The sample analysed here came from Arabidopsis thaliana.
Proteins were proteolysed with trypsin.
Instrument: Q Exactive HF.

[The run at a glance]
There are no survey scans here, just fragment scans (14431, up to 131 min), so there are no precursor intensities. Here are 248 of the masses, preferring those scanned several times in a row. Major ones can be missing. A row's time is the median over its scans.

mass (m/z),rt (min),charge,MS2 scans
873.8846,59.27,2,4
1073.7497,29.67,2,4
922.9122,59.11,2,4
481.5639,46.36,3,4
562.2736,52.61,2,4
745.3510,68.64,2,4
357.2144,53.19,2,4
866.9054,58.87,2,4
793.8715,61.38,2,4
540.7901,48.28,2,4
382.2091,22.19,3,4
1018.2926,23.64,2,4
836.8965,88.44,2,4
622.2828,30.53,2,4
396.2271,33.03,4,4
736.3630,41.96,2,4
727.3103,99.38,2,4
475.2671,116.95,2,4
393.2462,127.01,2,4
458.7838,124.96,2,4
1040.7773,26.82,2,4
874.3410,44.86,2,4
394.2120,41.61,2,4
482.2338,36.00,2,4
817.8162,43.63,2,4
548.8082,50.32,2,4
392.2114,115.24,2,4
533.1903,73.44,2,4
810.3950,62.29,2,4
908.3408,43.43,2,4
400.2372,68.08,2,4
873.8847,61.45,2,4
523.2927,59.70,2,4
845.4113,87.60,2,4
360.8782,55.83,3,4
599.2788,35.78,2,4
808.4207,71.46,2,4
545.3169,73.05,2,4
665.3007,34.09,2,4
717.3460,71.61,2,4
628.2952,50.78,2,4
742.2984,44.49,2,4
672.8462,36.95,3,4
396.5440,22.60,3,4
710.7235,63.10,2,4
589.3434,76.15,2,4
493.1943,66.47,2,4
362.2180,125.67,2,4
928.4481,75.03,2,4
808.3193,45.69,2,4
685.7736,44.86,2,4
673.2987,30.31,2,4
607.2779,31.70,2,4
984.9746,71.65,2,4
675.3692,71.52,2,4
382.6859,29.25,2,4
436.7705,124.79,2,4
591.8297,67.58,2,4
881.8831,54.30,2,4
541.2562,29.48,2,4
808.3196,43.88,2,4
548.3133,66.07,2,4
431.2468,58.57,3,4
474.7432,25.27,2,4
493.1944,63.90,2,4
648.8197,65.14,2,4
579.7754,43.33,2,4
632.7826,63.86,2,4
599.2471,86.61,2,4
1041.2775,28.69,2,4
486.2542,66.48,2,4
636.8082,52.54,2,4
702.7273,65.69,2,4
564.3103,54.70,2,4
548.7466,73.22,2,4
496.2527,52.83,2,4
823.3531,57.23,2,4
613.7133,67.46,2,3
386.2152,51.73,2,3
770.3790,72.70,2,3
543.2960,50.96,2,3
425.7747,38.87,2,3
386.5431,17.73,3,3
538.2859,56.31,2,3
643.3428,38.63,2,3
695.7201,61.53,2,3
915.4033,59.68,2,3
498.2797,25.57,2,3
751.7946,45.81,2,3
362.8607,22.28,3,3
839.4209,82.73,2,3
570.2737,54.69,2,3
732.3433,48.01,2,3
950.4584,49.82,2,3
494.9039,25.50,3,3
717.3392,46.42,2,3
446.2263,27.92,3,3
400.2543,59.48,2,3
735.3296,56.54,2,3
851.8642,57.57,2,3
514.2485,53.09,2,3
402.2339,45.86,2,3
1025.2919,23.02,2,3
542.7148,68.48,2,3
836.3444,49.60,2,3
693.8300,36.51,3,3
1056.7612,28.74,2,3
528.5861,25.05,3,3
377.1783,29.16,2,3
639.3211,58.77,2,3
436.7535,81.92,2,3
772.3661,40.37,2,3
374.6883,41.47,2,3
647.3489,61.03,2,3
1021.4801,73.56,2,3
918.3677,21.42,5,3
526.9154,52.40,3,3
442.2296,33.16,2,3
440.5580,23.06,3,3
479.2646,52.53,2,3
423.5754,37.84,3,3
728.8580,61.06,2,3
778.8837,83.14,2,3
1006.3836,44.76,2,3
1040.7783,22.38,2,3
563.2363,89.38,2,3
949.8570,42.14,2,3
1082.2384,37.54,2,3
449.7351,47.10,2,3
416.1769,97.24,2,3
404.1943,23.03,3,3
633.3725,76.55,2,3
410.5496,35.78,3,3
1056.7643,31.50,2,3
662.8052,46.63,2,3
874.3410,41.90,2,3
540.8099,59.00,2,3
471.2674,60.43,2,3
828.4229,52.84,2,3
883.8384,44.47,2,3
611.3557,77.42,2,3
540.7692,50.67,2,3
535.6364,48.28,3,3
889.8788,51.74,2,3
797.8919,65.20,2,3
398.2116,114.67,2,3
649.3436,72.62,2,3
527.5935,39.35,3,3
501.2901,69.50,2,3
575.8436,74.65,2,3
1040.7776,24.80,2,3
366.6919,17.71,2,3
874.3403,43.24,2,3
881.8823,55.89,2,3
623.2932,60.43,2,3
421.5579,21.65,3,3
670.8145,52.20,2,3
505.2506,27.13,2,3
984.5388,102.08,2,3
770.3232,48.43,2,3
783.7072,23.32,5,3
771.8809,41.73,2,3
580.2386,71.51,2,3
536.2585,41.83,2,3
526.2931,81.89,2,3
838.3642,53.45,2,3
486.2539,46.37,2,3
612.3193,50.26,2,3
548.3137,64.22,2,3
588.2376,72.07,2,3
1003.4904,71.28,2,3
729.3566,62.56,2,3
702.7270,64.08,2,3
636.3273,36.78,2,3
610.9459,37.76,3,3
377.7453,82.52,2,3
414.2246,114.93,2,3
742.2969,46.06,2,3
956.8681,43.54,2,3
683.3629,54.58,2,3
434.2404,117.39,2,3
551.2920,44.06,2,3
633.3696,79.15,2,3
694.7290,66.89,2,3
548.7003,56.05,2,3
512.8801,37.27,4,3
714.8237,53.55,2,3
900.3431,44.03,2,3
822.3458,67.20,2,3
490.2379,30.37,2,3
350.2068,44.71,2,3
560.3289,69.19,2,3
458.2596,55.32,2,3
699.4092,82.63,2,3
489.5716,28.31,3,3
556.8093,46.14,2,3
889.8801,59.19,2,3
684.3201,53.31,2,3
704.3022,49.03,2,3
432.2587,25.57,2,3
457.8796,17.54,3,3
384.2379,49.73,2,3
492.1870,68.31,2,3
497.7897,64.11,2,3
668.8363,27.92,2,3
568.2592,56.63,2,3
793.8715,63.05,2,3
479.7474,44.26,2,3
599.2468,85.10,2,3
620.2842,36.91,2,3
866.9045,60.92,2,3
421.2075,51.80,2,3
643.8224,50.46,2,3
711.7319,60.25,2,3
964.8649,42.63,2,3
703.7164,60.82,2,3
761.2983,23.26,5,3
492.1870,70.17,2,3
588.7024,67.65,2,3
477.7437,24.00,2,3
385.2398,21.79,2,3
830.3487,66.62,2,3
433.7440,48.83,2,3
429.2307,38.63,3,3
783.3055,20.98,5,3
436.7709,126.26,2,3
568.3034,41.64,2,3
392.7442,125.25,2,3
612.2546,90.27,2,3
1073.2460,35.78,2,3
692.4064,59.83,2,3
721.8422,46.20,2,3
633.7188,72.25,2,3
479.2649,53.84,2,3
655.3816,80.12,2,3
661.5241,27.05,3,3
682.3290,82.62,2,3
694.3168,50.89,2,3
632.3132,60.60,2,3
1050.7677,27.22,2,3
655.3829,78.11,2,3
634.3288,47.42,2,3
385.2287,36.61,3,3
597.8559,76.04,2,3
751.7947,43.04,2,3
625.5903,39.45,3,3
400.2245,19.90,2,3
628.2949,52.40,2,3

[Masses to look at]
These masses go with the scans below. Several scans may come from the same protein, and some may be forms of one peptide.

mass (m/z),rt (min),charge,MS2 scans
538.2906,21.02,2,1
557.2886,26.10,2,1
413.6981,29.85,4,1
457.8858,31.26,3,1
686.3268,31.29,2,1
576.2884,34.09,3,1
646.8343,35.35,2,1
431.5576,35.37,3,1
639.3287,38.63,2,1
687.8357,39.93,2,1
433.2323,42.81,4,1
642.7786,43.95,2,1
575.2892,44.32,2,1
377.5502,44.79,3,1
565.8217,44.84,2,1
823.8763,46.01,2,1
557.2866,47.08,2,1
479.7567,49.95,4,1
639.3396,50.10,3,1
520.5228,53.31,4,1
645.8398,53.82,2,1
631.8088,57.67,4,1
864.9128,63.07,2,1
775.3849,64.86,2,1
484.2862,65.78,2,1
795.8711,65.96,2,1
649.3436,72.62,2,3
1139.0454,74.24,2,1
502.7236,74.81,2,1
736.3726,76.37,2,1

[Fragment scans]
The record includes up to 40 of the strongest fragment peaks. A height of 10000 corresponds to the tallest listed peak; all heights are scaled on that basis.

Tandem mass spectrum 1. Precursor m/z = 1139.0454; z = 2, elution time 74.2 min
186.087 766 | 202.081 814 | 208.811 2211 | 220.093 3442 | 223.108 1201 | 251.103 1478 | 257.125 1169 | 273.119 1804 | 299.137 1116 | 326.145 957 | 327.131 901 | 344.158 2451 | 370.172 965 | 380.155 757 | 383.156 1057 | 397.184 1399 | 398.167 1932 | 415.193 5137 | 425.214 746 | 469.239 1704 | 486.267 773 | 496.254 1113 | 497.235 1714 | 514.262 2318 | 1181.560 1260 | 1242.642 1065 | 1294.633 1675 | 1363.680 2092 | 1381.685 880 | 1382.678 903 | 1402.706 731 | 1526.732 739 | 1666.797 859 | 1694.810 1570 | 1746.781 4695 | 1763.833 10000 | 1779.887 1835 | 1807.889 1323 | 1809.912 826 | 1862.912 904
Best match: ASNAAVPFWRAAGMTYISYSN
Match confidence: 99%
Protein: ATP synthase subunit epsilon, mitochondrial (At1g51650, Q96253)
What each peak is:
internal NA 186.09
y2-H2O+ 202.08
y2+ 220.09
internal SY-CO 223.11
internal SY 251.10
internal NAA 257.13
b3+ 273.12
b4-H2O+ 326.15
b4-NH3+ 327.13
b4+ 344.16
y3+ 383.16
b5-H2O+ 397.18
b5-NH3+ 398.17
b5+ 415.19
a6+ 486.27
b6-H2O+ 496.25
b6-NH3+ 497.24
b6+ 514.26
b12+ 1242.64
b16+ 1694.81
y15-NH3+ 1746.78
y15+ 1763.83
b17+ 1807.89
y16+ 1862.91

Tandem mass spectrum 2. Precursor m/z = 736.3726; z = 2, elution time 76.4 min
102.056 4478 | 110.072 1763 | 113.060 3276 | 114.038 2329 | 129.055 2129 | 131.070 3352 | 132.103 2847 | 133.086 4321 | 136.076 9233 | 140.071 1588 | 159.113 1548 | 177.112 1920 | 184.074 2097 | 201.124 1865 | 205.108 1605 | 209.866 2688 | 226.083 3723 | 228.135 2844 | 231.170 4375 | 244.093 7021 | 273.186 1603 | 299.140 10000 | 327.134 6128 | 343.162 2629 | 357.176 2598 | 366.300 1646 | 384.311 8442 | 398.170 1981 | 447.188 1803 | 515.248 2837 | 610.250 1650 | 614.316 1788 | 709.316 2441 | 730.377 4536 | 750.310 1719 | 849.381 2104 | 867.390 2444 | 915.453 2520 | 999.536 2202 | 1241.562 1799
Best match: YYAETVSALNEVL
Match confidence: 70%
Protein: Oxygen-evolving enhancer protein 3-1, chloroplastic (PSBQ1, Q9XFT3), if the peptide is right
What each peak is:
E immonium 102.06
y1+ 132.10
Y immonium 136.08
y2+ 231.17
a2+ 299.14
b2+ 327.13
internal NEV 343.16
internal LNE 357.18
b3+ 398.17
b5-H2O+ 610.25
b6-H2O+ 709.32
b8-H2O+ 867.39
b11+ 1241.56

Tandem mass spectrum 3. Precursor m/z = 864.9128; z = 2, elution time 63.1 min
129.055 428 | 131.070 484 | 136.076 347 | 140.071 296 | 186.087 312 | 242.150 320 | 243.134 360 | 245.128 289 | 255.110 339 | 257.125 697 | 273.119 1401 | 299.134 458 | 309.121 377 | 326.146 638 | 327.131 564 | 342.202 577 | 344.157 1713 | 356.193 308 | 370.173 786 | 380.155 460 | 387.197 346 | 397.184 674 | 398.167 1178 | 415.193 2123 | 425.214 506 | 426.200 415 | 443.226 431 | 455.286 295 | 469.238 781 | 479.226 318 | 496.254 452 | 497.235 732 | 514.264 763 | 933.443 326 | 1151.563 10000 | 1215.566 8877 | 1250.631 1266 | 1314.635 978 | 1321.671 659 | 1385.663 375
Compared with scan 1, the neutral mass is about 548.27 Da lighter. Shared peaks include scan 1's b3+, b4+, b5+ and b6+. Moved by the same mass: scan 1's y15+ to 1215.57 (y10+ here), y16+ to 1314.64 (y11+ here).
Best match: ASNAAVPFWRAAGM(+15.99)TY
Match confidence: 85%
Protein: ATP synthase subunit epsilon, mitochondrial (At1g51650, Q96253)
What each peak is:
Y immonium 136.08
internal NA 186.09
internal AAV 242.15
a3+ 245.13
b3-H2O+ 255.11
internal NAA 257.13
b3+ 273.12
b4-H2O+ 326.15
b4-NH3+ 327.13
b4+ 344.16
internal NAAV 356.19
a5+ 387.20
b5-H2O+ 397.18
b5-NH3+ 398.17
b5+ 415.19
b6-H2O+ 496.25
b6-NH3+ 497.24
b6+ 514.26
y10-CH4SO+ 1151.56
y10+ 1215.57
y11-CH4SO+ 1250.63
y11+ 1314.64
y12-CH4SO+ 1321.67
y12+ 1385.66

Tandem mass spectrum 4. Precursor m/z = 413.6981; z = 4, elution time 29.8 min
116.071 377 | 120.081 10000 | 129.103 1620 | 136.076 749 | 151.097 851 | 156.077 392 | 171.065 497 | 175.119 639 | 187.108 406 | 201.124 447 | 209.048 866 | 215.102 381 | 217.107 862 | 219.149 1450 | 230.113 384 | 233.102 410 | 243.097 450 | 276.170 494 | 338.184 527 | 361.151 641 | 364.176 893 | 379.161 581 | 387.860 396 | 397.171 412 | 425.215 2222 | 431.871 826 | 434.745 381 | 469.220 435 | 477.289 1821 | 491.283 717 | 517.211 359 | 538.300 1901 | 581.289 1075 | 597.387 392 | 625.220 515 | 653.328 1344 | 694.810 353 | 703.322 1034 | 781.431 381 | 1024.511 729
Best match: FVDEHNEKN(+0.98)LSYR
Match confidence: 98%
Protein: Cysteine proteinase RD21A (RD21A, P43297)
What each peak is:
F immonium 120.08
Y immonium 136.08
y1+ 175.12
internal VD-CO 187.11
internal LS 201.12
internal VD 215.10
a2+ 219.15
y2+ 338.18
y9+++ 387.86
y3+ 425.22
y11+++ 469.22
y4+ 538.30
y9++ 581.29
y5+ 653.33
y11-NH3++ 694.81
y11++ 703.32
y6+ 781.43
y8+ 1024.51

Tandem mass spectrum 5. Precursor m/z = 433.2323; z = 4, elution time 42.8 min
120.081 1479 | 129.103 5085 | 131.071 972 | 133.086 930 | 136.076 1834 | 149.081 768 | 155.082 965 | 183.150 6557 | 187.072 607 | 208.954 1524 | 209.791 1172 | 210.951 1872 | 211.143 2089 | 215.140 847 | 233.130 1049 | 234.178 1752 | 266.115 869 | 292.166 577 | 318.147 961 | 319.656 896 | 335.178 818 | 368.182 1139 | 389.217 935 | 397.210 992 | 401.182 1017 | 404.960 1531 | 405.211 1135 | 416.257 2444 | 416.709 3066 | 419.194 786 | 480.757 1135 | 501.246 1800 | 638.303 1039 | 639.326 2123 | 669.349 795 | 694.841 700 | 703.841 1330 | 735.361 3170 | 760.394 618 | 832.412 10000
Best match: IPIEGPYKPPHYRY
Match confidence: 99%
Protein: Adenosylhomocysteinase 1 (SAHH1, O23255)
What each peak is:
Y immonium 136.08
internal GP 155.08
a2+ 183.15
internal EG 187.07
b2+ 211.14
internal YK 292.17
internal GPY 318.15
y4++ 319.66
y5++ 368.18
internal PYK 389.22
internal PIEG 397.21
y13++++ 404.96
y13++++ isotope 405.21
y6++ 416.71
y7++ 480.76
y3+ 501.25
y4+ 638.30
y10++ 639.33
y11-H2O++ 694.84
y11++ 703.84
y5+ 735.36
y12++ 760.39
y6+ 832.41

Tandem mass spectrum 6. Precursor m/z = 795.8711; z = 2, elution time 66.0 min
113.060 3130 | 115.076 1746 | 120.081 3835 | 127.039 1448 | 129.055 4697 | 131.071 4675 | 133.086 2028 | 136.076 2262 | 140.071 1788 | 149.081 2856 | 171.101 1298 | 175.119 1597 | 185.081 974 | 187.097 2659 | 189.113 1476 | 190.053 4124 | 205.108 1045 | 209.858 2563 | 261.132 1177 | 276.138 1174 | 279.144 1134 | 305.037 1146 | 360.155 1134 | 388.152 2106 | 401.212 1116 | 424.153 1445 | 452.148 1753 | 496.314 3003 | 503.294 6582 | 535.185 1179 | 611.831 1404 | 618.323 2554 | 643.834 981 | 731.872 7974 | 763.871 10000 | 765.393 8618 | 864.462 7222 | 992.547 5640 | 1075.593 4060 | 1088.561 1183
Best match: (+42.01)-M(+15.99)DFM(+15.99)KVFDQTVR
Match confidence: 99%
Protein: Clathrin interactor EPSIN 1 (EPSIN1, Q8VY07)
What each peak is:
F immonium 120.08
y1+ 175.12
b1+ 190.05
b3-CH4SO+ 388.15
a3+ 424.15
b3+ 452.15
y4+ 503.29
b4-CH4SO+ 535.19
y10-CH4SO++ 611.83
y5+ 618.32
y10++ 643.83
prec-CH4SO++ 763.87
y6+ 765.39
y7+ 864.46
y8+ 992.55
y9-CH4SO+ 1075.59

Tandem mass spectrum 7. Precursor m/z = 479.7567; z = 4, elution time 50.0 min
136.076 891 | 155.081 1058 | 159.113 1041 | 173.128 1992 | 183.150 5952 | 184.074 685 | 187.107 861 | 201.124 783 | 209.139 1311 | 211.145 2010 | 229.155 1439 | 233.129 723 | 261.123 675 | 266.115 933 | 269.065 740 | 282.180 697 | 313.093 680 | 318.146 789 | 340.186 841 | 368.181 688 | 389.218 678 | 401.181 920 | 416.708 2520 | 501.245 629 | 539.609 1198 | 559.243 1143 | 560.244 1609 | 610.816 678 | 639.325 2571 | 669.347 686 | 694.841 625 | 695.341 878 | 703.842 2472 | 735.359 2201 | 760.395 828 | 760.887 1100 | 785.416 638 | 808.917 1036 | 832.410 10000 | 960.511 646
Against scan 5, the neutral mass is about 186.10 Da heavier. The peaks in common include that scan's y3+, y5+, y5++, y6+, y6++, y10++, y11++ and y12++.
Best match: VSIPIEGPYKPPHYRY
Match confidence: 99%
Protein: Adenosylhomocysteinase 1 (SAHH1, O23255)
What each peak is:
Y immonium 136.08
internal GP 155.08
a2+ 159.11
internal SI-CO 173.13
internal IP-CO 183.15
b2+ 187.11
internal SI 201.12
internal IP 211.15
internal PY-CO 233.13
internal PY 261.12
b3-H2O+ 282.18
internal GPY 318.15
internal PIE 340.19
y5++ 368.18
internal PYK 389.22
y6++ 416.71
y3+ 501.25
y13+++ 539.61
y9++ 610.82
y10++ 639.33
y11-H2O++ 694.84
y11-NH3++ 695.34
y11++ 703.84
y5+ 735.36
y12++ 760.40
y13++ 808.92
y6+ 832.41
y7+ 960.51

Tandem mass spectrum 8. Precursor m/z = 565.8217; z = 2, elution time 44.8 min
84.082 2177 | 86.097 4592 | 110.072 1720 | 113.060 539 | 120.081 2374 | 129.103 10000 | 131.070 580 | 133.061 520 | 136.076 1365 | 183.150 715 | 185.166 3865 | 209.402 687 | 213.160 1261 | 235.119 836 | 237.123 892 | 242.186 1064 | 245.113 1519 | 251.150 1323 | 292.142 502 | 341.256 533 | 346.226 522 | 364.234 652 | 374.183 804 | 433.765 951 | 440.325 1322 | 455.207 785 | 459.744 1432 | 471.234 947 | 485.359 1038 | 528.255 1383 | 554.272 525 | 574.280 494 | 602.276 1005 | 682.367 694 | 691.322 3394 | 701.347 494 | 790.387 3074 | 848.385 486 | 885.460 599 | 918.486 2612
Best match: VLKVYGPHFA
Match confidence: 99%
Protein: Glutathione S-transferase F9 (GSTF9, O80852)
What each peak is:
K-NH3 immonium 84.08
L/I immonium 86.10
H immonium 110.07
F immonium 120.08
Y immonium 136.08
a2+ 185.17
b2+ 213.16
internal PH 235.12
y2+ 237.12
internal LK 242.19
internal GPH 292.14
b3+ 341.26
y3+ 374.18
b4+ 440.33
internal YGPH 455.21
y8++ 459.74
y4+ 471.23
y5+ 528.26
y6+ 691.32
y7+ 790.39
y8+ 918.49

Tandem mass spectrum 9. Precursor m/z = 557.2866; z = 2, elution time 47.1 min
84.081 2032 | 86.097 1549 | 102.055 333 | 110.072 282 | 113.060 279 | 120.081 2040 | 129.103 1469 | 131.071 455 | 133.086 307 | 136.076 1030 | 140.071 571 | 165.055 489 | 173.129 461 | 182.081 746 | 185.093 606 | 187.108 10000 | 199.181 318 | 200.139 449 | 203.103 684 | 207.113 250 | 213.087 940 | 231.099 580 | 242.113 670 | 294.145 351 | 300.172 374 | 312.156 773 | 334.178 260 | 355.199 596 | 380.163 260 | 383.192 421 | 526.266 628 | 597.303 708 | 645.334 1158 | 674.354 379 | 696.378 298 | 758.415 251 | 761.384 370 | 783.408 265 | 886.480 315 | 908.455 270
Best match: ETVAKYSFPA picked at isotope +1
Match confidence: 85%
Protein: Glutathione S-transferase F9 (GSTF9, O80852)
What each peak is:
K-NH3 immonium 84.08
a1+ 102.06
F immonium 120.08
Y immonium 136.08
y2+ 187.11
internal AK 200.14
a2+ 203.10
b2-H2O+ 213.09
b2+ 231.10
b3-H2O+ 312.16
y3+ 334.18
b4-H2O+ 383.19
internal KYSF 526.27
b6-H2O+ 674.35
b7-H2O+ 761.38
y7+ 783.41
b8-H2O+ 908.46

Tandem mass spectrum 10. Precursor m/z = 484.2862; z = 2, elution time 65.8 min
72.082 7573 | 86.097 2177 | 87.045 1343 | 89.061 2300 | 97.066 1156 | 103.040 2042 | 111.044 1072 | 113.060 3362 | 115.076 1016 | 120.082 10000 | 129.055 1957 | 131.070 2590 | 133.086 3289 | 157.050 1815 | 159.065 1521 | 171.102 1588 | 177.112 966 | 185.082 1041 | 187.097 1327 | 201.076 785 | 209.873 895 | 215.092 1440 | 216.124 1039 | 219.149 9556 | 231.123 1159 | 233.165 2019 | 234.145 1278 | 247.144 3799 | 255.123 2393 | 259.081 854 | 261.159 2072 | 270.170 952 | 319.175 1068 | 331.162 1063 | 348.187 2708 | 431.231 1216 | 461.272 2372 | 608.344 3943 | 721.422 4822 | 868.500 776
Best match: VFLFLNSK
Match confidence: 99%
Protein: Large ribosomal subunit protein eL24z (RPL24A, Q42347) (or a close relative)
What each peak is:
V immonium 72.08
L/I immonium 86.10
F immonium 120.08
a2+ 219.15
internal FL-CO 233.17
y2+ 234.15
b2+ 247.14
internal FL 261.16
y3-NH3+ 331.16
y3+ 348.19
y4+ 461.27
y5+ 608.34
y6+ 721.42
y7+ 868.50

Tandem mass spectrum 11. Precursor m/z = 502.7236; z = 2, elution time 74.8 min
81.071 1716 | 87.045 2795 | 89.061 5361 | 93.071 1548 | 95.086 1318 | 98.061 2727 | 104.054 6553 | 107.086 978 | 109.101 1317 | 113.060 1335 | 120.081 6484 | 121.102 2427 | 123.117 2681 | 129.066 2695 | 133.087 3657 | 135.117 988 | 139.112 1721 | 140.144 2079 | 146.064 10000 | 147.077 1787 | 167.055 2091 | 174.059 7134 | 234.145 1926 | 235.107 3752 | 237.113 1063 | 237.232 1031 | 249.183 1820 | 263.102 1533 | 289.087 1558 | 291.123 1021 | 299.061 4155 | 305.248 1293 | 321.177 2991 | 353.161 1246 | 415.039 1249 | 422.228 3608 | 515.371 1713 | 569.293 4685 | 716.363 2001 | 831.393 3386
Best match: (+42.01)-MDFFTSSK
Match confidence: 99%
Protein: Phospholipase-like protein (PEARLI 4) family protein (At4g38550, A0A1P8B5D8)
What each peak is:
M immonium 104.05
F immonium 120.08
a1+ 146.06
b1+ 174.06
y2+ 234.15
internal DF-CO 235.11
internal DF 263.10
b2+ 289.09
y3+ 321.18
y4+ 422.23
y5+ 569.29
y6+ 716.36
y7+ 831.39

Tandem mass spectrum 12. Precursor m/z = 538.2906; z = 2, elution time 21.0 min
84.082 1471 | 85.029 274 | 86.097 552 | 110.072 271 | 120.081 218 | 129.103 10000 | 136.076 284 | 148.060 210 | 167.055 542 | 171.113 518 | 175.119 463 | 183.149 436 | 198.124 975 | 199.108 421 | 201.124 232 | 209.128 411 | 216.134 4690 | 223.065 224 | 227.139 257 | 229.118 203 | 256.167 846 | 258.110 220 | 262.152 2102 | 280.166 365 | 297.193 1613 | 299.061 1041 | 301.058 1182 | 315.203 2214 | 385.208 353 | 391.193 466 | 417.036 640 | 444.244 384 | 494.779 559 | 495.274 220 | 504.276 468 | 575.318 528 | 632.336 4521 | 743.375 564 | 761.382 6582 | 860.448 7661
Best match: SKVEGAIESR
Match confidence: 99%
Protein: Metacaspase-4 (AMC4, O64517)
What each peak is:
K-NH3 immonium 84.08
L/I immonium 86.10
y1+ 175.12
b2-H2O+ 198.12
b2-NH3+ 199.11
internal VE-CO 201.12
b2+ 216.13
internal VE 229.12
internal EGA 258.11
y2+ 262.15
b3-H2O+ 297.19
b3+ 315.20
y3+ 391.19
b4+ 444.24
y9++ 494.78
y4+ 504.28
y5+ 575.32
y6+ 632.34
y7-H2O+ 743.38
y7+ 761.38
y8+ 860.45

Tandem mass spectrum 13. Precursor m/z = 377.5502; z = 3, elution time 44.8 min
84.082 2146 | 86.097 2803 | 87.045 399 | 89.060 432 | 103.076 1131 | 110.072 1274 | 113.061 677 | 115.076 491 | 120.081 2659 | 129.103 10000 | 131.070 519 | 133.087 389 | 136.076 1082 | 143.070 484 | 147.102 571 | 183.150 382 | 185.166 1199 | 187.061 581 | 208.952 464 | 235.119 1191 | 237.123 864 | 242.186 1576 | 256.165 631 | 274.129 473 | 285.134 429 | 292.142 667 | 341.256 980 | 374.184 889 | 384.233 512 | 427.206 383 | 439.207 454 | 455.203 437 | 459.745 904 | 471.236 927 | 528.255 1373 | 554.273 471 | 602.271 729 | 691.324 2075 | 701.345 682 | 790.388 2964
Same neutral mass as scan 8, in a different charge state and at about the same time. The peaks in common include that scan's b3+, y2+, y3+, y4+, y5+, y6+, y7+ and y8++.
Best match: VLKVYGPHFA
Match confidence: 99%
Protein: Glutathione S-transferase F9 (GSTF9, O80852)
What each peak is:
K-NH3 immonium 84.08
L/I immonium 86.10
H immonium 110.07
F immonium 120.08
Y immonium 136.08
a2+ 185.17
internal PH 235.12
y2+ 237.12
internal LK 242.19
internal HF 285.13
internal GPH 292.14
b3+ 341.26
y3+ 374.18
internal GPHF 439.21
internal YGPH 455.20
y8++ 459.75
y4+ 471.24
y5+ 528.26
y6+ 691.32
y7+ 790.39

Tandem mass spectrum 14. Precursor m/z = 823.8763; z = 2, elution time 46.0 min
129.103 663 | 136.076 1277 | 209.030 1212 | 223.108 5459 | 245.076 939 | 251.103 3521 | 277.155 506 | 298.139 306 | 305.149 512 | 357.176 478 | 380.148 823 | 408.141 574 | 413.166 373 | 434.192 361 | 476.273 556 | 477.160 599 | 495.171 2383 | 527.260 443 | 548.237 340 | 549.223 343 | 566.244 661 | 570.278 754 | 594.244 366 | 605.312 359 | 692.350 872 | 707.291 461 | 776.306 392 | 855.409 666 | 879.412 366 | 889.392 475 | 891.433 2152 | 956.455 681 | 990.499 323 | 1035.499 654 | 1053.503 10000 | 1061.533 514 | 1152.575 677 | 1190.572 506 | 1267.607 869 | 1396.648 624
Best match: SYEDVPTYSEESLK
Match confidence: 99%
Protein: Cysteine proteinase RD21A (RD21A, P43297)
What each peak is:
y1-H2O+ 129.10
Y immonium 136.08
a2+ 223.11
internal ED 245.08
b2+ 251.10
b3+ 380.15
internal YED 408.14
y4+ 476.27
b4-H2O+ 477.16
b4+ 495.17
y9++ 527.26
a5+ 566.24
b5+ 594.24
y5+ 605.31
y6+ 692.35
internal PTYSEE 707.29
y7+ 855.41
y8+ 956.46
y9-H2O+ 1035.50
y9+ 1053.50
y10+ 1152.58
y11+ 1267.61
y12+ 1396.65

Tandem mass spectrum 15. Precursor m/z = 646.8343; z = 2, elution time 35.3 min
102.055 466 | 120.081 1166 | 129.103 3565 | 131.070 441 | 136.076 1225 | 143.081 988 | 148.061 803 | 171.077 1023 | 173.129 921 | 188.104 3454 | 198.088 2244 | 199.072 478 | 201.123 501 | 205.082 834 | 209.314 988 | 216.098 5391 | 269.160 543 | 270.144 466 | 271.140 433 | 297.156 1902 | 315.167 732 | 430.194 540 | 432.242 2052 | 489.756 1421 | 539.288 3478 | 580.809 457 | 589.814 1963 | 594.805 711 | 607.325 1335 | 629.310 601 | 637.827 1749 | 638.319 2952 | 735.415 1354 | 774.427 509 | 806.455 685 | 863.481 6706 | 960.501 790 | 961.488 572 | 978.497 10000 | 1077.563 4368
Best match: NTVDGAKRVFGE
Match confidence: 99%
Protein: Bifunctional protein FolD 2 (FOLD2, Q9LHH7)
What each peak is:
E immonium 102.06
F immonium 120.08
y1+ 148.06
internal TV-CO 173.13
a2+ 188.10
b2-H2O+ 198.09
b2-NH3+ 199.07
internal TV 201.12
y2+ 205.08
b2+ 216.10
b3-H2O+ 297.16
b3+ 315.17
b4+ 430.19
y8++ 432.24
y9++ 489.76
y10++ 539.29
y11-H2O++ 580.81
y11++ 589.81
y5+ 607.33
prec-H2O++ 637.83
prec-NH3++ 638.32
y6+ 735.42
y7+ 806.46
y8+ 863.48
y9-H2O+ 960.50
y9+ 978.50
y10+ 1077.56

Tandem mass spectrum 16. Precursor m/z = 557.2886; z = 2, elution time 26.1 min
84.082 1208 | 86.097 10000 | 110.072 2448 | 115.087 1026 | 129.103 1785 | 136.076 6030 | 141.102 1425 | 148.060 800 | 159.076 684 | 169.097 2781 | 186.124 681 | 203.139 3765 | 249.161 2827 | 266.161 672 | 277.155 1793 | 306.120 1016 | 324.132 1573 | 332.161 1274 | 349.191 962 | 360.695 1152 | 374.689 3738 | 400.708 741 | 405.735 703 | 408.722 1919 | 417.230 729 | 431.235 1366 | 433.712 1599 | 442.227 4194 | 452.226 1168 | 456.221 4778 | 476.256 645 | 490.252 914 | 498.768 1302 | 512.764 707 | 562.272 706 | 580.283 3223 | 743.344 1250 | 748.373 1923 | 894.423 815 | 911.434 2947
Best match: GEHKQPAYLA
Match confidence: 99%
Protein: Glutathione S-transferase F9 (GSTF9, O80852)
What each peak is:
K-NH3 immonium 84.08
L/I immonium 86.10
H immonium 110.07
Y immonium 136.08
internal PA-CO 141.10
a2+ 159.08
internal PA 169.10
y2+ 203.14
internal YL-CO 249.16
internal HK 266.16
internal YL 277.16
b3-H2O+ 306.12
b3+ 324.13
internal PAY 332.16
b7++ 374.69
b4+ 452.23
b8++ 456.22
b9++ 512.76
b5-H2O+ 562.27
b5+ 580.28
b7+ 748.37
b8+ 911.43

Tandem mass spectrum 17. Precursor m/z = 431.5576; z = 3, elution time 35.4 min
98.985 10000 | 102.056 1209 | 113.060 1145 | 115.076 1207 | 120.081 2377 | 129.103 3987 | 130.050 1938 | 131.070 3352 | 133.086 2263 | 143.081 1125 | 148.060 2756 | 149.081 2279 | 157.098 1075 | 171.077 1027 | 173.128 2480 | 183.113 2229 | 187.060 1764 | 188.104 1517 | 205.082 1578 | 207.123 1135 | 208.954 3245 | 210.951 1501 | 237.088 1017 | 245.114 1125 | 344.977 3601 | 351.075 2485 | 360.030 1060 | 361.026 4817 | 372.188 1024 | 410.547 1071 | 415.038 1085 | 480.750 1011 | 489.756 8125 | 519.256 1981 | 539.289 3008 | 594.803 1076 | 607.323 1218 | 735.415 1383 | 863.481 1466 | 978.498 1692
The same neutral mass as scan 15, at another charge and at about the same time. Recurring here: that scan's y1+, y2+, y5+, y6+, y8+, y9+, y9++ and y10++.
Best match: NTVDGAKRVFGE
Match confidence: 99%
Protein: Bifunctional protein FolD 2 (FOLD2, Q9LHH7)
What each peak is:
E immonium 102.06
F immonium 120.08
y1-H2O+ 130.05
y1+ 148.06
a2+ 188.10
y2+ 205.08
internal DGAK 372.19
y9-H2O++ 480.75
y9++ 489.76
y10++ 539.29
y5+ 607.32
y6+ 735.42
y8+ 863.48
y9+ 978.50

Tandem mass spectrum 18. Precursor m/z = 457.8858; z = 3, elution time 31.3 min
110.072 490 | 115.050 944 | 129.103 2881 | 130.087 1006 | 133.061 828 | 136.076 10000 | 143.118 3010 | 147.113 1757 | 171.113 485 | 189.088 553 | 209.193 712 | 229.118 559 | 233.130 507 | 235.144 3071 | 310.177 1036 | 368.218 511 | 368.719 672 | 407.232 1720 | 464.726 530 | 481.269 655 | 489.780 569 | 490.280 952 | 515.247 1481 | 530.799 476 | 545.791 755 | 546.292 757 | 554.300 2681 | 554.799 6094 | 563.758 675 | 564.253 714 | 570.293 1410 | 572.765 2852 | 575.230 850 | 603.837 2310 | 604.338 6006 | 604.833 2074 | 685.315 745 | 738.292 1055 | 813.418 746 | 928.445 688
Best match: GGIDTDKDYPYK
Match confidence: 99%
Protein: Cysteine proteinase RD21A (RD21A, P43297)
What each peak is:
b2+ 115.05
y1-H2O+ 129.10
y1-NH3+ 130.09
Y immonium 136.08
y1+ 147.11
y2+ 310.18
y3+ 407.23
y7++ 464.73
y8++ 515.25
y9-H2O++ 563.76
y9-NH3++ 564.25
y4+ 570.29
y9++ 572.77
y5+ 685.32
y6+ 813.42
y7+ 928.45

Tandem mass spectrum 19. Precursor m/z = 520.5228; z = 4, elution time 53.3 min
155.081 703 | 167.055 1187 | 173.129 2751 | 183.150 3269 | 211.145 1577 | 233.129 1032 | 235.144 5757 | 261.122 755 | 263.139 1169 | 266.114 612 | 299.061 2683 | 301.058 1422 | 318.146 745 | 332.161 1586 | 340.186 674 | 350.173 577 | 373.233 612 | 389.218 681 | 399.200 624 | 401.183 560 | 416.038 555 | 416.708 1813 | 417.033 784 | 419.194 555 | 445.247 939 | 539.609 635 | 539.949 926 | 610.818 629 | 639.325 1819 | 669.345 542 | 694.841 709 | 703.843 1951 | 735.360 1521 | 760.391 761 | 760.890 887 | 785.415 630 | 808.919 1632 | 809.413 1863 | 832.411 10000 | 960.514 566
Compared with scan 7, the neutral mass is about 163.06 Da heavier. Recurring here: scan 7's y6++, y7+, y9++, y10++, y11++, y12++, y13++ and y13+++. Shifted by that mass: that scan's b2+ to 350.17 (b3+ here).
Best match: YVSIPIEGPYKPPHYRY
Match confidence: 99%
Protein: Adenosylhomocysteinase 1 (SAHH1, O23255)
What each peak is:
internal GP 155.08
internal IP-CO 183.15
internal IP 211.15
internal PY-CO 233.13
a2+ 235.14
internal PY 261.12
b2+ 263.14
internal GPY 318.15
b3-H2O+ 332.16
internal PIE 340.19
b3+ 350.17
internal PYK 389.22
y6++ 416.71
b4-H2O+ 445.25
y13+++ 539.61
y13+++ isotope 539.95
y9++ 610.82
y10++ 639.33
y11-H2O++ 694.84
y11++ 703.84
y5+ 735.36
y12++ 760.39
y12++ isotope 760.89
y13++ 808.92
y6+ 832.41
y7+ 960.51

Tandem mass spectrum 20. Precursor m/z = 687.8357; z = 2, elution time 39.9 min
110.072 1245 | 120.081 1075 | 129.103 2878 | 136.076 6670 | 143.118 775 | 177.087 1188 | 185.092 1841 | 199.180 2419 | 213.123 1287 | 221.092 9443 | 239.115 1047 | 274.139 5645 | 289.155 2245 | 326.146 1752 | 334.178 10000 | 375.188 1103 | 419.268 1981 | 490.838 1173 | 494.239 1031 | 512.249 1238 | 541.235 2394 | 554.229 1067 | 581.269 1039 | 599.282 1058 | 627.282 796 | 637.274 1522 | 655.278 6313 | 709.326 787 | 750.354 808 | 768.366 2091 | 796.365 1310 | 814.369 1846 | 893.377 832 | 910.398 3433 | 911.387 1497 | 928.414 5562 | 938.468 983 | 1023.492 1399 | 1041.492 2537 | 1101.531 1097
Best match: YGLINSQSHTPSA
Match confidence: 99%
Protein: Tetraspanin-20 (TOM2AH1, Q9SVU4)
What each peak is:
H immonium 110.07
Y immonium 136.08
y2+ 177.09
internal PS 185.09
b2+ 221.09
internal HT 239.12
y3+ 274.14
internal SHT 326.15
b3+ 334.18
y4+ 375.19
y5-H2O+ 494.24
y5+ 512.25
y6-H2O+ 581.27
y6+ 599.28
y7-H2O+ 709.33
y8-H2O+ 796.37
y8+ 814.37
y9-H2O+ 910.40
y9-NH3+ 911.39
y9+ 928.41
y10-H2O+ 1023.49
y10+ 1041.49
b10+ 1101.53

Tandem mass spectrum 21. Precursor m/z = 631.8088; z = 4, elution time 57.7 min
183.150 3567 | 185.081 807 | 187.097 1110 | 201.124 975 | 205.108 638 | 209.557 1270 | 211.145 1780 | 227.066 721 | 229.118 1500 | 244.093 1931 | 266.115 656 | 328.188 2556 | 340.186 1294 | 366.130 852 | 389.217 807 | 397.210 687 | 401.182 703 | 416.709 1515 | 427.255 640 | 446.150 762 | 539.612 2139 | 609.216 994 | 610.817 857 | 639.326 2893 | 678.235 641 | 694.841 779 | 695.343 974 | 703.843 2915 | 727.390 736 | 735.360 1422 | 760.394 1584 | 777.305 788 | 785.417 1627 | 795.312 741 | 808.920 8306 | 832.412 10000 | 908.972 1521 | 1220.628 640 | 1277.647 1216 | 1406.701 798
Compared with scan 19, this peptide measures about 445.14 Da heavier. Recurring here: scan 19's y6+, y6++, y9++, y10++, y11++, y12++, y13++ and y13+++. Shifted by that mass: that scan's b3+ to 795.31 (b7+ here).
Best match: DQSDYVSIPIEGPYKPPHYRY
Match confidence: 99%
Protein: Adenosylhomocysteinase 1 (SAHH1, O23255)
What each peak is:
internal IP-CO 183.15
internal SI 201.12
internal IP 211.15
b2-NH3+ 227.07
b2+ 244.09
internal PIE 340.19
internal SDY 366.13
internal PYK 389.22
internal PIEG 397.21
y6++ 416.71
b4+ 446.15
y13+++ 539.61
b5+ 609.22
y9++ 610.82
y10++ 639.33
y11-H2O++ 694.84
y11-NH3++ 695.34
y11++ 703.84
y5+ 735.36
y12++ 760.39
b7-H2O+ 777.31
b7+ 795.31
y13++ 808.92
y6+ 832.41
y15++ 908.97
y9+ 1220.63
y10+ 1277.65
y11+ 1406.70

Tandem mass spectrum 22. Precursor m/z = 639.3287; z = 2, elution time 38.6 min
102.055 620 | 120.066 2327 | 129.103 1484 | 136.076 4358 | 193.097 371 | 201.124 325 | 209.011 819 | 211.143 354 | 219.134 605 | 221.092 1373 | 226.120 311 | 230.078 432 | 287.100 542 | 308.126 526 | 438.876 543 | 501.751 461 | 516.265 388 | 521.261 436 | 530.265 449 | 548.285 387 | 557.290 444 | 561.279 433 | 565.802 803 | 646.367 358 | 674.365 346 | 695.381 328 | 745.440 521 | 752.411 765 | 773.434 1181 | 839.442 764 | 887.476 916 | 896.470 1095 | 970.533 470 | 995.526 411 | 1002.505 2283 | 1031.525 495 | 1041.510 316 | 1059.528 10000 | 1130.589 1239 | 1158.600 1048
Best match: YGSPRIVNDGVT
Match confidence: 99%
Protein: Chaperonin 60 subunit beta 1, chloroplastic (CPN60B1, P21240) (or a close relative)
What each peak is:
y1-H2O+ 102.06
y1+ 120.07
Y immonium 136.08
a2+ 193.10
y2-H2O+ 201.12
y2+ 219.13
b2+ 221.09
internal ND 230.08
internal NDG 287.10
b3+ 308.13
b9++ 501.75
b10-H2O++ 521.26
b10++ 530.27
b5+ 561.28
a6+ 646.37
b6+ 674.37
a7+ 745.44
b7+ 773.43
b8+ 887.48
y9+ 970.53
b9+ 1002.51
a10+ 1031.53
b10-H2O+ 1041.51
b10+ 1059.53
b11+ 1158.60

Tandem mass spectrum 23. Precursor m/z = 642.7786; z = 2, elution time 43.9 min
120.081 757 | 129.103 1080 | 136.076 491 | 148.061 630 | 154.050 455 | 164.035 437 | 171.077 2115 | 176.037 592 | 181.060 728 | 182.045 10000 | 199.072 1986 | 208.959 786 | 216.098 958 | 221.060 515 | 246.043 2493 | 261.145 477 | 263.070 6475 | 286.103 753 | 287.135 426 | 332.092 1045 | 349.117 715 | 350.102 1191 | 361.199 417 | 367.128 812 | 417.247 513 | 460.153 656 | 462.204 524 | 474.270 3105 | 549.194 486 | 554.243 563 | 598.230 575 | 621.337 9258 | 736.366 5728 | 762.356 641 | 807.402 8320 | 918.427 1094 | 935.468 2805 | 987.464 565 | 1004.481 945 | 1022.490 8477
Best match: DM(+15.99)SQADFGRLE
Match confidence: 99%
Protein: Adenosylhomocysteinase 1 (SAHH1, O23255) (or a close relative)
What each peak is:
F immonium 120.08
y1+ 148.06
b2-CH4SO+ 199.07
internal SQ 216.10
y2+ 261.15
b2+ 263.07
b3-CH4SO+ 286.10
internal SQA 287.14
b3-H2O+ 332.09
b3+ 350.10
internal FGR 361.20
y3+ 417.25
b4-H2O+ 460.15
y4+ 474.27
b5+ 549.19
y5+ 621.34
y6+ 736.37
y7+ 807.40
y8-NH3+ 918.43
y8+ 935.47
y9-H2O+ 1004.48
y9+ 1022.49

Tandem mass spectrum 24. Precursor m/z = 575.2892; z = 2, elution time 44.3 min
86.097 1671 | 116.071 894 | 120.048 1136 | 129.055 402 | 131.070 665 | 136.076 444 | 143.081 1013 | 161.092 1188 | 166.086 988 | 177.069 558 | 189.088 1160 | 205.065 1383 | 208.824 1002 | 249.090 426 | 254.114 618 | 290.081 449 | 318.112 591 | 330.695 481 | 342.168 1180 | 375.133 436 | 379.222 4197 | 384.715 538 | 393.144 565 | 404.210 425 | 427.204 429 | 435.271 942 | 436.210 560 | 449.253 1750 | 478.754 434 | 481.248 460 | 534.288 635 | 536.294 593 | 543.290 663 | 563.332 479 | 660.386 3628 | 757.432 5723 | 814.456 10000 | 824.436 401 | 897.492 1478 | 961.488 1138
Best match: STM(+15.99)GPPQRIF
Match confidence: 99%
Protein: Large ribosomal subunit protein uL1z (RPL10AA, Q8VZB9) (or a close relative)
What each peak is:
L/I immonium 86.10
a2+ 161.09
y1+ 166.09
internal M(+15.99)G-CO 177.07
b2+ 189.09
internal M(+15.99)G 205.07
internal TM(+15.99) 249.09
b3-H2O+ 318.11
y5++ 330.70
b4-H2O+ 375.13
y6++ 379.22
b4+ 393.14
b8-H2O++ 427.20
y3+ 435.27
b8++ 436.21
y8-CH4SO++ 449.25
y8++ 481.25
prec-CH4SO++ 543.29
y4+ 563.33
y5+ 660.39
y6+ 757.43
y7+ 814.46
y8-CH4SO+ 897.49
y8+ 961.49

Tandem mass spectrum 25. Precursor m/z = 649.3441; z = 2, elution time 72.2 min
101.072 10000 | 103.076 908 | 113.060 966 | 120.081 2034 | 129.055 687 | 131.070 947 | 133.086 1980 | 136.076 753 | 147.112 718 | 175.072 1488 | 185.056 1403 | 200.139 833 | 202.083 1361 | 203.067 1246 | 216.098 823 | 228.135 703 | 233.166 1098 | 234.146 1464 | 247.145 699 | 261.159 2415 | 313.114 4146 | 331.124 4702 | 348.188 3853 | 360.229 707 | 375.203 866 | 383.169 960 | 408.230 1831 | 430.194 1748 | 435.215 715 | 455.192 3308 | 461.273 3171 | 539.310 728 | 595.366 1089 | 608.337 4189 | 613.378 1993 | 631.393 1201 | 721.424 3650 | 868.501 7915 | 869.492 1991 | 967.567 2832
Relative to scan 10, the neutral mass is about 330.12 Da heavier. The peaks in common include that scan's y2+, y3+, y4+, y5+, y6+ and y7+.
Best match: DSQVFLFLNSK
Match confidence: 99%
Protein: Large ribosomal subunit protein eL24z (RPL24A, Q42347) (or a close relative)
What each peak is:
Q immonium 101.07
F immonium 120.08
y1+ 147.11
a2+ 175.07
b2-H2O+ 185.06
internal QV-CO 200.14
internal NS 202.08
b2+ 203.07
internal SQ 216.10
internal QV 228.14
internal FL-CO 233.17
y2+ 234.15
internal VF 247.15
internal FL 261.16
b3-H2O+ 313.11
b3+ 331.12
y3+ 348.19
internal VFL 360.23
internal QVF 375.20
internal FLF 408.23
b4+ 430.19
y4+ 461.27
y9-H2O++ 539.31
y5+ 608.34
y6+ 721.42
y7+ 868.50
y8+ 967.57

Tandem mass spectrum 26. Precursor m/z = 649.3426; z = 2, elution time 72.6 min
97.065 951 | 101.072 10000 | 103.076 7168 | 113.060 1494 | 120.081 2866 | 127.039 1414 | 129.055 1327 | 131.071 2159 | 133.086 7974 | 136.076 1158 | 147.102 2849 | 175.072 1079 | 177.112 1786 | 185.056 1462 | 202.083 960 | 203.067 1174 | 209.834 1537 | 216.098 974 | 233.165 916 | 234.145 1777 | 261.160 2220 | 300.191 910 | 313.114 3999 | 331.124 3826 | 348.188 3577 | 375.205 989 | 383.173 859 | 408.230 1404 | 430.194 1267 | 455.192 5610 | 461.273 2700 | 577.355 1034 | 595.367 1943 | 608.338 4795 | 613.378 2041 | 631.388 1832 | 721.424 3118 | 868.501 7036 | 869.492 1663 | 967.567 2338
Same precursor as scan 25 and at about the same time. Recurring here: that scan's b4+, y2+, y3+, y4+, y5+, y6+, y7+ and y8+.
Best match: DSQVFLFLNSK
Match confidence: 99%
Protein: Large ribosomal subunit protein eL24z (RPL24A, Q42347) (or a close relative)
What each peak is:
Q immonium 101.07
F immonium 120.08
a2+ 175.07
b2-H2O+ 185.06
b2+ 203.07
y2+ 234.15
b3-H2O+ 313.11
b3+ 331.12
y3+ 348.19
internal QVF 375.21
internal FLF 408.23
b4+ 430.19
y4+ 461.27
y5+ 608.34
y6+ 721.42
y7+ 868.50
y8+ 967.57

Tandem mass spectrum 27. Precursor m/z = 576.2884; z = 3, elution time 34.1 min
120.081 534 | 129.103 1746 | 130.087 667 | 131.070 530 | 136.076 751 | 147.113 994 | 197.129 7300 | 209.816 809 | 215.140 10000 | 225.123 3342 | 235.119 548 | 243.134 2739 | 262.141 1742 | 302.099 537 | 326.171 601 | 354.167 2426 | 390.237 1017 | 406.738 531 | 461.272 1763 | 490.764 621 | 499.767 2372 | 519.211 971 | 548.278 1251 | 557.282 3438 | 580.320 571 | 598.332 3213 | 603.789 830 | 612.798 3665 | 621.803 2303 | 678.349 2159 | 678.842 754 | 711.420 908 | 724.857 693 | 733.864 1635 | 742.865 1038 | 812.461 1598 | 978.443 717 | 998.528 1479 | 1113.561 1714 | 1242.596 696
Best match: EIELEDGETIHAKDK
Match confidence: 99%
Protein: Metacaspase-4 (AMC4, O64517)
What each peak is:
y1-H2O+ 129.10
y1-NH3+ 130.09
y1+ 147.11
a2+ 215.14
b2-H2O+ 225.12
b2+ 243.13
y2+ 262.14
internal EDG 302.10
b3-H2O+ 354.17
y3+ 390.24
y7++ 406.74
y4+ 461.27
y9-H2O++ 490.76
y9++ 499.77
y10-H2O++ 548.28
y10++ 557.28
y5-H2O+ 580.32
y5+ 598.33
y11-H2O++ 612.80
y11++ 621.80
y12++ 678.35
y6+ 711.42
b13-NH3++ 724.86
y13-H2O++ 733.86
y13++ 742.87
y7+ 812.46
y9+ 998.53
y10+ 1113.56
y11+ 1242.60

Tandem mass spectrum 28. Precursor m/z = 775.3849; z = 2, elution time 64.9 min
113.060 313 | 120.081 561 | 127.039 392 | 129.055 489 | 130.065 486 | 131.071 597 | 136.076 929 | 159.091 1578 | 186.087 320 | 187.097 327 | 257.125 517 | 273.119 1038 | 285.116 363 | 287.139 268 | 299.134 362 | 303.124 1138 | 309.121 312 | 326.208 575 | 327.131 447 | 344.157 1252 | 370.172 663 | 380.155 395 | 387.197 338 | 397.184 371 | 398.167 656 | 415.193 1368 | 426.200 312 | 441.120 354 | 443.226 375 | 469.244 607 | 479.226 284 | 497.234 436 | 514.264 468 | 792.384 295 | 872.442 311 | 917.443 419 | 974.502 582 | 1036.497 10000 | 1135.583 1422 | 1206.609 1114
Compared with scan 1, the neutral mass is about 727.32 Da lighter. Recurring here: scan 1's b3+, b4+, b5+ and b6+. Moved by the same mass: scan 1's y15+ to 1036.50 (y9+ here), y16+ to 1135.58 (y10+ here).
Best match: ASNAAVPFWRAAGMT
Match confidence: 90%
Protein: ATP synthase subunit epsilon, mitochondrial (At1g51650, Q96253)
What each peak is:
F immonium 120.08
W immonium 159.09
internal NA 186.09
internal NAA 257.13
b3+ 273.12
b4-NH3+ 327.13
b4+ 344.16
a5+ 387.20
b5-H2O+ 397.18
b5-NH3+ 398.17
b5+ 415.19
b6-NH3+ 497.23
b6+ 514.26
y7+ 792.38
y9+ 1036.50
y10+ 1135.58
y11+ 1206.61

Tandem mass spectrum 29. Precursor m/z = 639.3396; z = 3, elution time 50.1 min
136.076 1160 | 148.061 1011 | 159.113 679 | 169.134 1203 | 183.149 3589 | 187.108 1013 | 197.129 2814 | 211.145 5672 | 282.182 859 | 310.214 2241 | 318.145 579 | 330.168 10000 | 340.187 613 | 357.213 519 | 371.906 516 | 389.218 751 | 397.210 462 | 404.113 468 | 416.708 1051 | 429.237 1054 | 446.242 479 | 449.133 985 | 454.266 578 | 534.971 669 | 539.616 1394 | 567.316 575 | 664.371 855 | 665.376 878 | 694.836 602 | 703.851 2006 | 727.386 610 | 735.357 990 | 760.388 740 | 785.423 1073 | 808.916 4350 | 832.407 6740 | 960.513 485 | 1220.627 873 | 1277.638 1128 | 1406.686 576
The same neutral mass as scan 7, in a different charge state and at about the same time. Recurring here: that scan's y5+, y6+, y6++, y7+, y11++, y12++, y13++ and y13+++.
Best match: VSIPIEGPYKPPHYRY
Match confidence: 99%
Protein: Adenosylhomocysteinase 1 (SAHH1, O23255)
What each peak is:
Y immonium 136.08
a2+ 159.11
b2+ 187.11
b3-H2O+ 282.18
internal GPY 318.15
internal PIE 340.19
internal PYK 389.22
internal PIEG 397.21
y6++ 416.71
internal GPYK 446.24
y13+++ 539.62
y11-H2O++ 694.84
y11++ 703.85
y5+ 735.36
y12++ 760.39
y13++ 808.92
y6+ 832.41
y7+ 960.51
y9+ 1220.63
y10+ 1277.64
y11+ 1406.69

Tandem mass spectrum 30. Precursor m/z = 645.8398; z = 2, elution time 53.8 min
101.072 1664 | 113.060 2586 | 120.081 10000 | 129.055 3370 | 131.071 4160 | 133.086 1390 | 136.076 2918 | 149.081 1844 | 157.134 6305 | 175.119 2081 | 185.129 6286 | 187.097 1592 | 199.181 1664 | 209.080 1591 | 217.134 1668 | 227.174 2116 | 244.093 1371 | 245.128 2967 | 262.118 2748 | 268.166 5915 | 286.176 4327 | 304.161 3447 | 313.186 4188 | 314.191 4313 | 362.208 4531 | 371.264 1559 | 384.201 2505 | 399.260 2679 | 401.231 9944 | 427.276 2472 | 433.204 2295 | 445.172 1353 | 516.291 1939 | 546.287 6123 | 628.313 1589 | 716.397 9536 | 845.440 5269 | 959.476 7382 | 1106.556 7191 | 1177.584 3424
Best match: IAFNEAVIEER
Match confidence: 99%
Protein: Syntaxin-22 (SYP22, P93654) (or a close relative)
What each peak is:
F immonium 120.08
a2+ 157.13
y1+ 175.12
b2+ 185.13
internal NE 244.09
internal FN 262.12
y2+ 304.16
b3-H2O+ 314.19
y3+ 433.20
y4+ 546.29
b6-H2O+ 628.31
y6+ 716.40
y7+ 845.44
y8+ 959.48
y9+ 1106.56
y10+ 1177.58

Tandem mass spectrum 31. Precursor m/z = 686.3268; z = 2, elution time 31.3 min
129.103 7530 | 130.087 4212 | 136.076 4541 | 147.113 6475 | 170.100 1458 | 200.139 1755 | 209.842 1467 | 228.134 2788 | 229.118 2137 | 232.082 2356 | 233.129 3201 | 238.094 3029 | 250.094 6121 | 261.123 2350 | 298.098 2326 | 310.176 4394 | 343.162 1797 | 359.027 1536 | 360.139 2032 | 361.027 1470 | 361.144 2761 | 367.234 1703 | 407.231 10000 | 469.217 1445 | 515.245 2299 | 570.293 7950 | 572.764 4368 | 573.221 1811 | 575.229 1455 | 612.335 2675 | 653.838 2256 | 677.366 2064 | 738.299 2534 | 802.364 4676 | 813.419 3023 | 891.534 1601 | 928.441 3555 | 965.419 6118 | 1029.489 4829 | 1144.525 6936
The same neutral mass as scan 18, at another charge and at about the same time. Recurring here: scan 18's y1+, y2+, y3+, y4+, y6+, y7+, y8++ and y9++.
Best match: GGIDTDKDYPYK
Match confidence: 99%
Protein: Cysteine proteinase RD21A (RD21A, P43297)
What each peak is:
y1-H2O+ 129.10
y1-NH3+ 130.09
Y immonium 136.08
y1+ 147.11
a3+ 200.14
b3+ 228.13
internal ID 229.12
internal YP-CO 233.13
internal YP 261.12
y2+ 310.18
b4+ 343.16
y3+ 407.23
y8++ 515.25
y4+ 570.29
y9++ 572.76
b8+ 802.36
y6+ 813.42
y7+ 928.44
b9+ 965.42
y8+ 1029.49
y9+ 1144.53

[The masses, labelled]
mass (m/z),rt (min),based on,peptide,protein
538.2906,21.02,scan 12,SKVEGAIESR,AMC4
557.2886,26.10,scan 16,GEHKQPAYLA,GSTF9
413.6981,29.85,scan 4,FVDEHNEKN(+0.98)LSYR,RD21A
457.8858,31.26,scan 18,GGIDTDKDYPYK,RD21A
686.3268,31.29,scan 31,GGIDTDKDYPYK,RD21A
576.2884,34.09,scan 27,EIELEDGETIHAKDK,AMC4
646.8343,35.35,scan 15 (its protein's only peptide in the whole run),NTVDGAKRVFGE,FOLD2 (rests on one peptide)
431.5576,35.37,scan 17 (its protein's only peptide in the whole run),NTVDGAKRVFGE,FOLD2 (rests on one peptide)
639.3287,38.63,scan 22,YGSPRIVNDGVT,CPN60B1 (or a close relative)
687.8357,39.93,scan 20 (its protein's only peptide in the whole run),YGLINSQSHTPSA,TOM2AH1 (rests on one peptide)
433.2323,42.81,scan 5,IPIEGPYKPPHYRY,SAHH1
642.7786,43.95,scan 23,DM(+15.99)SQADFGRLE,SAHH1 (or a close relative)
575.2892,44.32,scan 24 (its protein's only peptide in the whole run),STM(+15.99)GPPQRIF,RPL10AA (or a close relative) (rests on one peptide)
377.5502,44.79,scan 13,VLKVYGPHFA,GSTF9
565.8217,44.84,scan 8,VLKVYGPHFA,GSTF9
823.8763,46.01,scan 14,SYEDVPTYSEESLK,RD21A
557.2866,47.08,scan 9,ETVAKYSFPA picked at isotope +1,GSTF9
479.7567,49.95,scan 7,VSIPIEGPYKPPHYRY,SAHH1
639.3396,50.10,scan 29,VSIPIEGPYKPPHYRY,SAHH1
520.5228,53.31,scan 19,YVSIPIEGPYKPPHYRY,SAHH1
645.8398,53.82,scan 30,IAFNEAVIEER,SYP22 (or a close relative)
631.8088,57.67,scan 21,DQSDYVSIPIEGPYKPPHYRY,SAHH1
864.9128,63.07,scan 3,ASNAAVPFWRAAGM(+15.99)TY,At1g51650
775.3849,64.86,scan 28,ASNAAVPFWRAAGMT,At1g51650
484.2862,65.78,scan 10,VFLFLNSK,RPL24A (or a close relative)
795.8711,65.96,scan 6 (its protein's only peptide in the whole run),(+42.01)-M(+15.99)DFM(+15.99)KVFDQTVR,EPSIN1 (rests on one peptide)
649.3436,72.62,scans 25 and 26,DSQVFLFLNSK,RPL24A (or a close relative)
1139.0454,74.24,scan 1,ASNAAVPFWRAAGMTYISYSN,At1g51650
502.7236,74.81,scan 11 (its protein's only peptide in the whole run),(+42.01)-MDFFTSSK,Phospholipase-like protein (PEARLI 4) family protein (A0A1P8B5D8) (rests on one peptide)
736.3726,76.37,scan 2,YYAETVSALNEVL (uncertain),"PSBQ1, if the peptide is right"

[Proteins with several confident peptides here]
- Scans 1, 3 and 28: 3 peptides of ATP synthase subunit epsilon, mitochondrial (At1g51650, Q96253). These scans cover residues 2-22 of its 70 residues.
- Scans 4, 14, 18 and 31: 3 peptides of Cysteine proteinase RD21A (RD21A, P43297). These scans cover residues 82-94, 216-227 and 247-260 of its 462 residues.
- Scans 5, 7, 19, 21, 23 and 29: 5 peptides of Adenosylhomocysteinase 1 (SAHH1, O23255). These scans cover residues 18-28 and 465-485 of its 485 residues. 1 of the peptides could also come from a close relative.
- Scans 8, 9, 13 and 16: 3 peptides of Glutathione S-transferase F9 (GSTF9, O80852). These scans cover residues 2-11, 37-46 and 206-215 of its 215 residues.
- Scans 10, 25 and 26: 2 peptides of Large ribosomal subunit protein eL24z (RPL24A, Q42347). These scans cover residues 27-37 of its 164 residues. Each could also come from a close relative.
- Scans 12 and 27: 2 peptides of Metacaspase-4 (AMC4, O64517). These scans cover residues 181-190 and 211-225 of its 418 residues.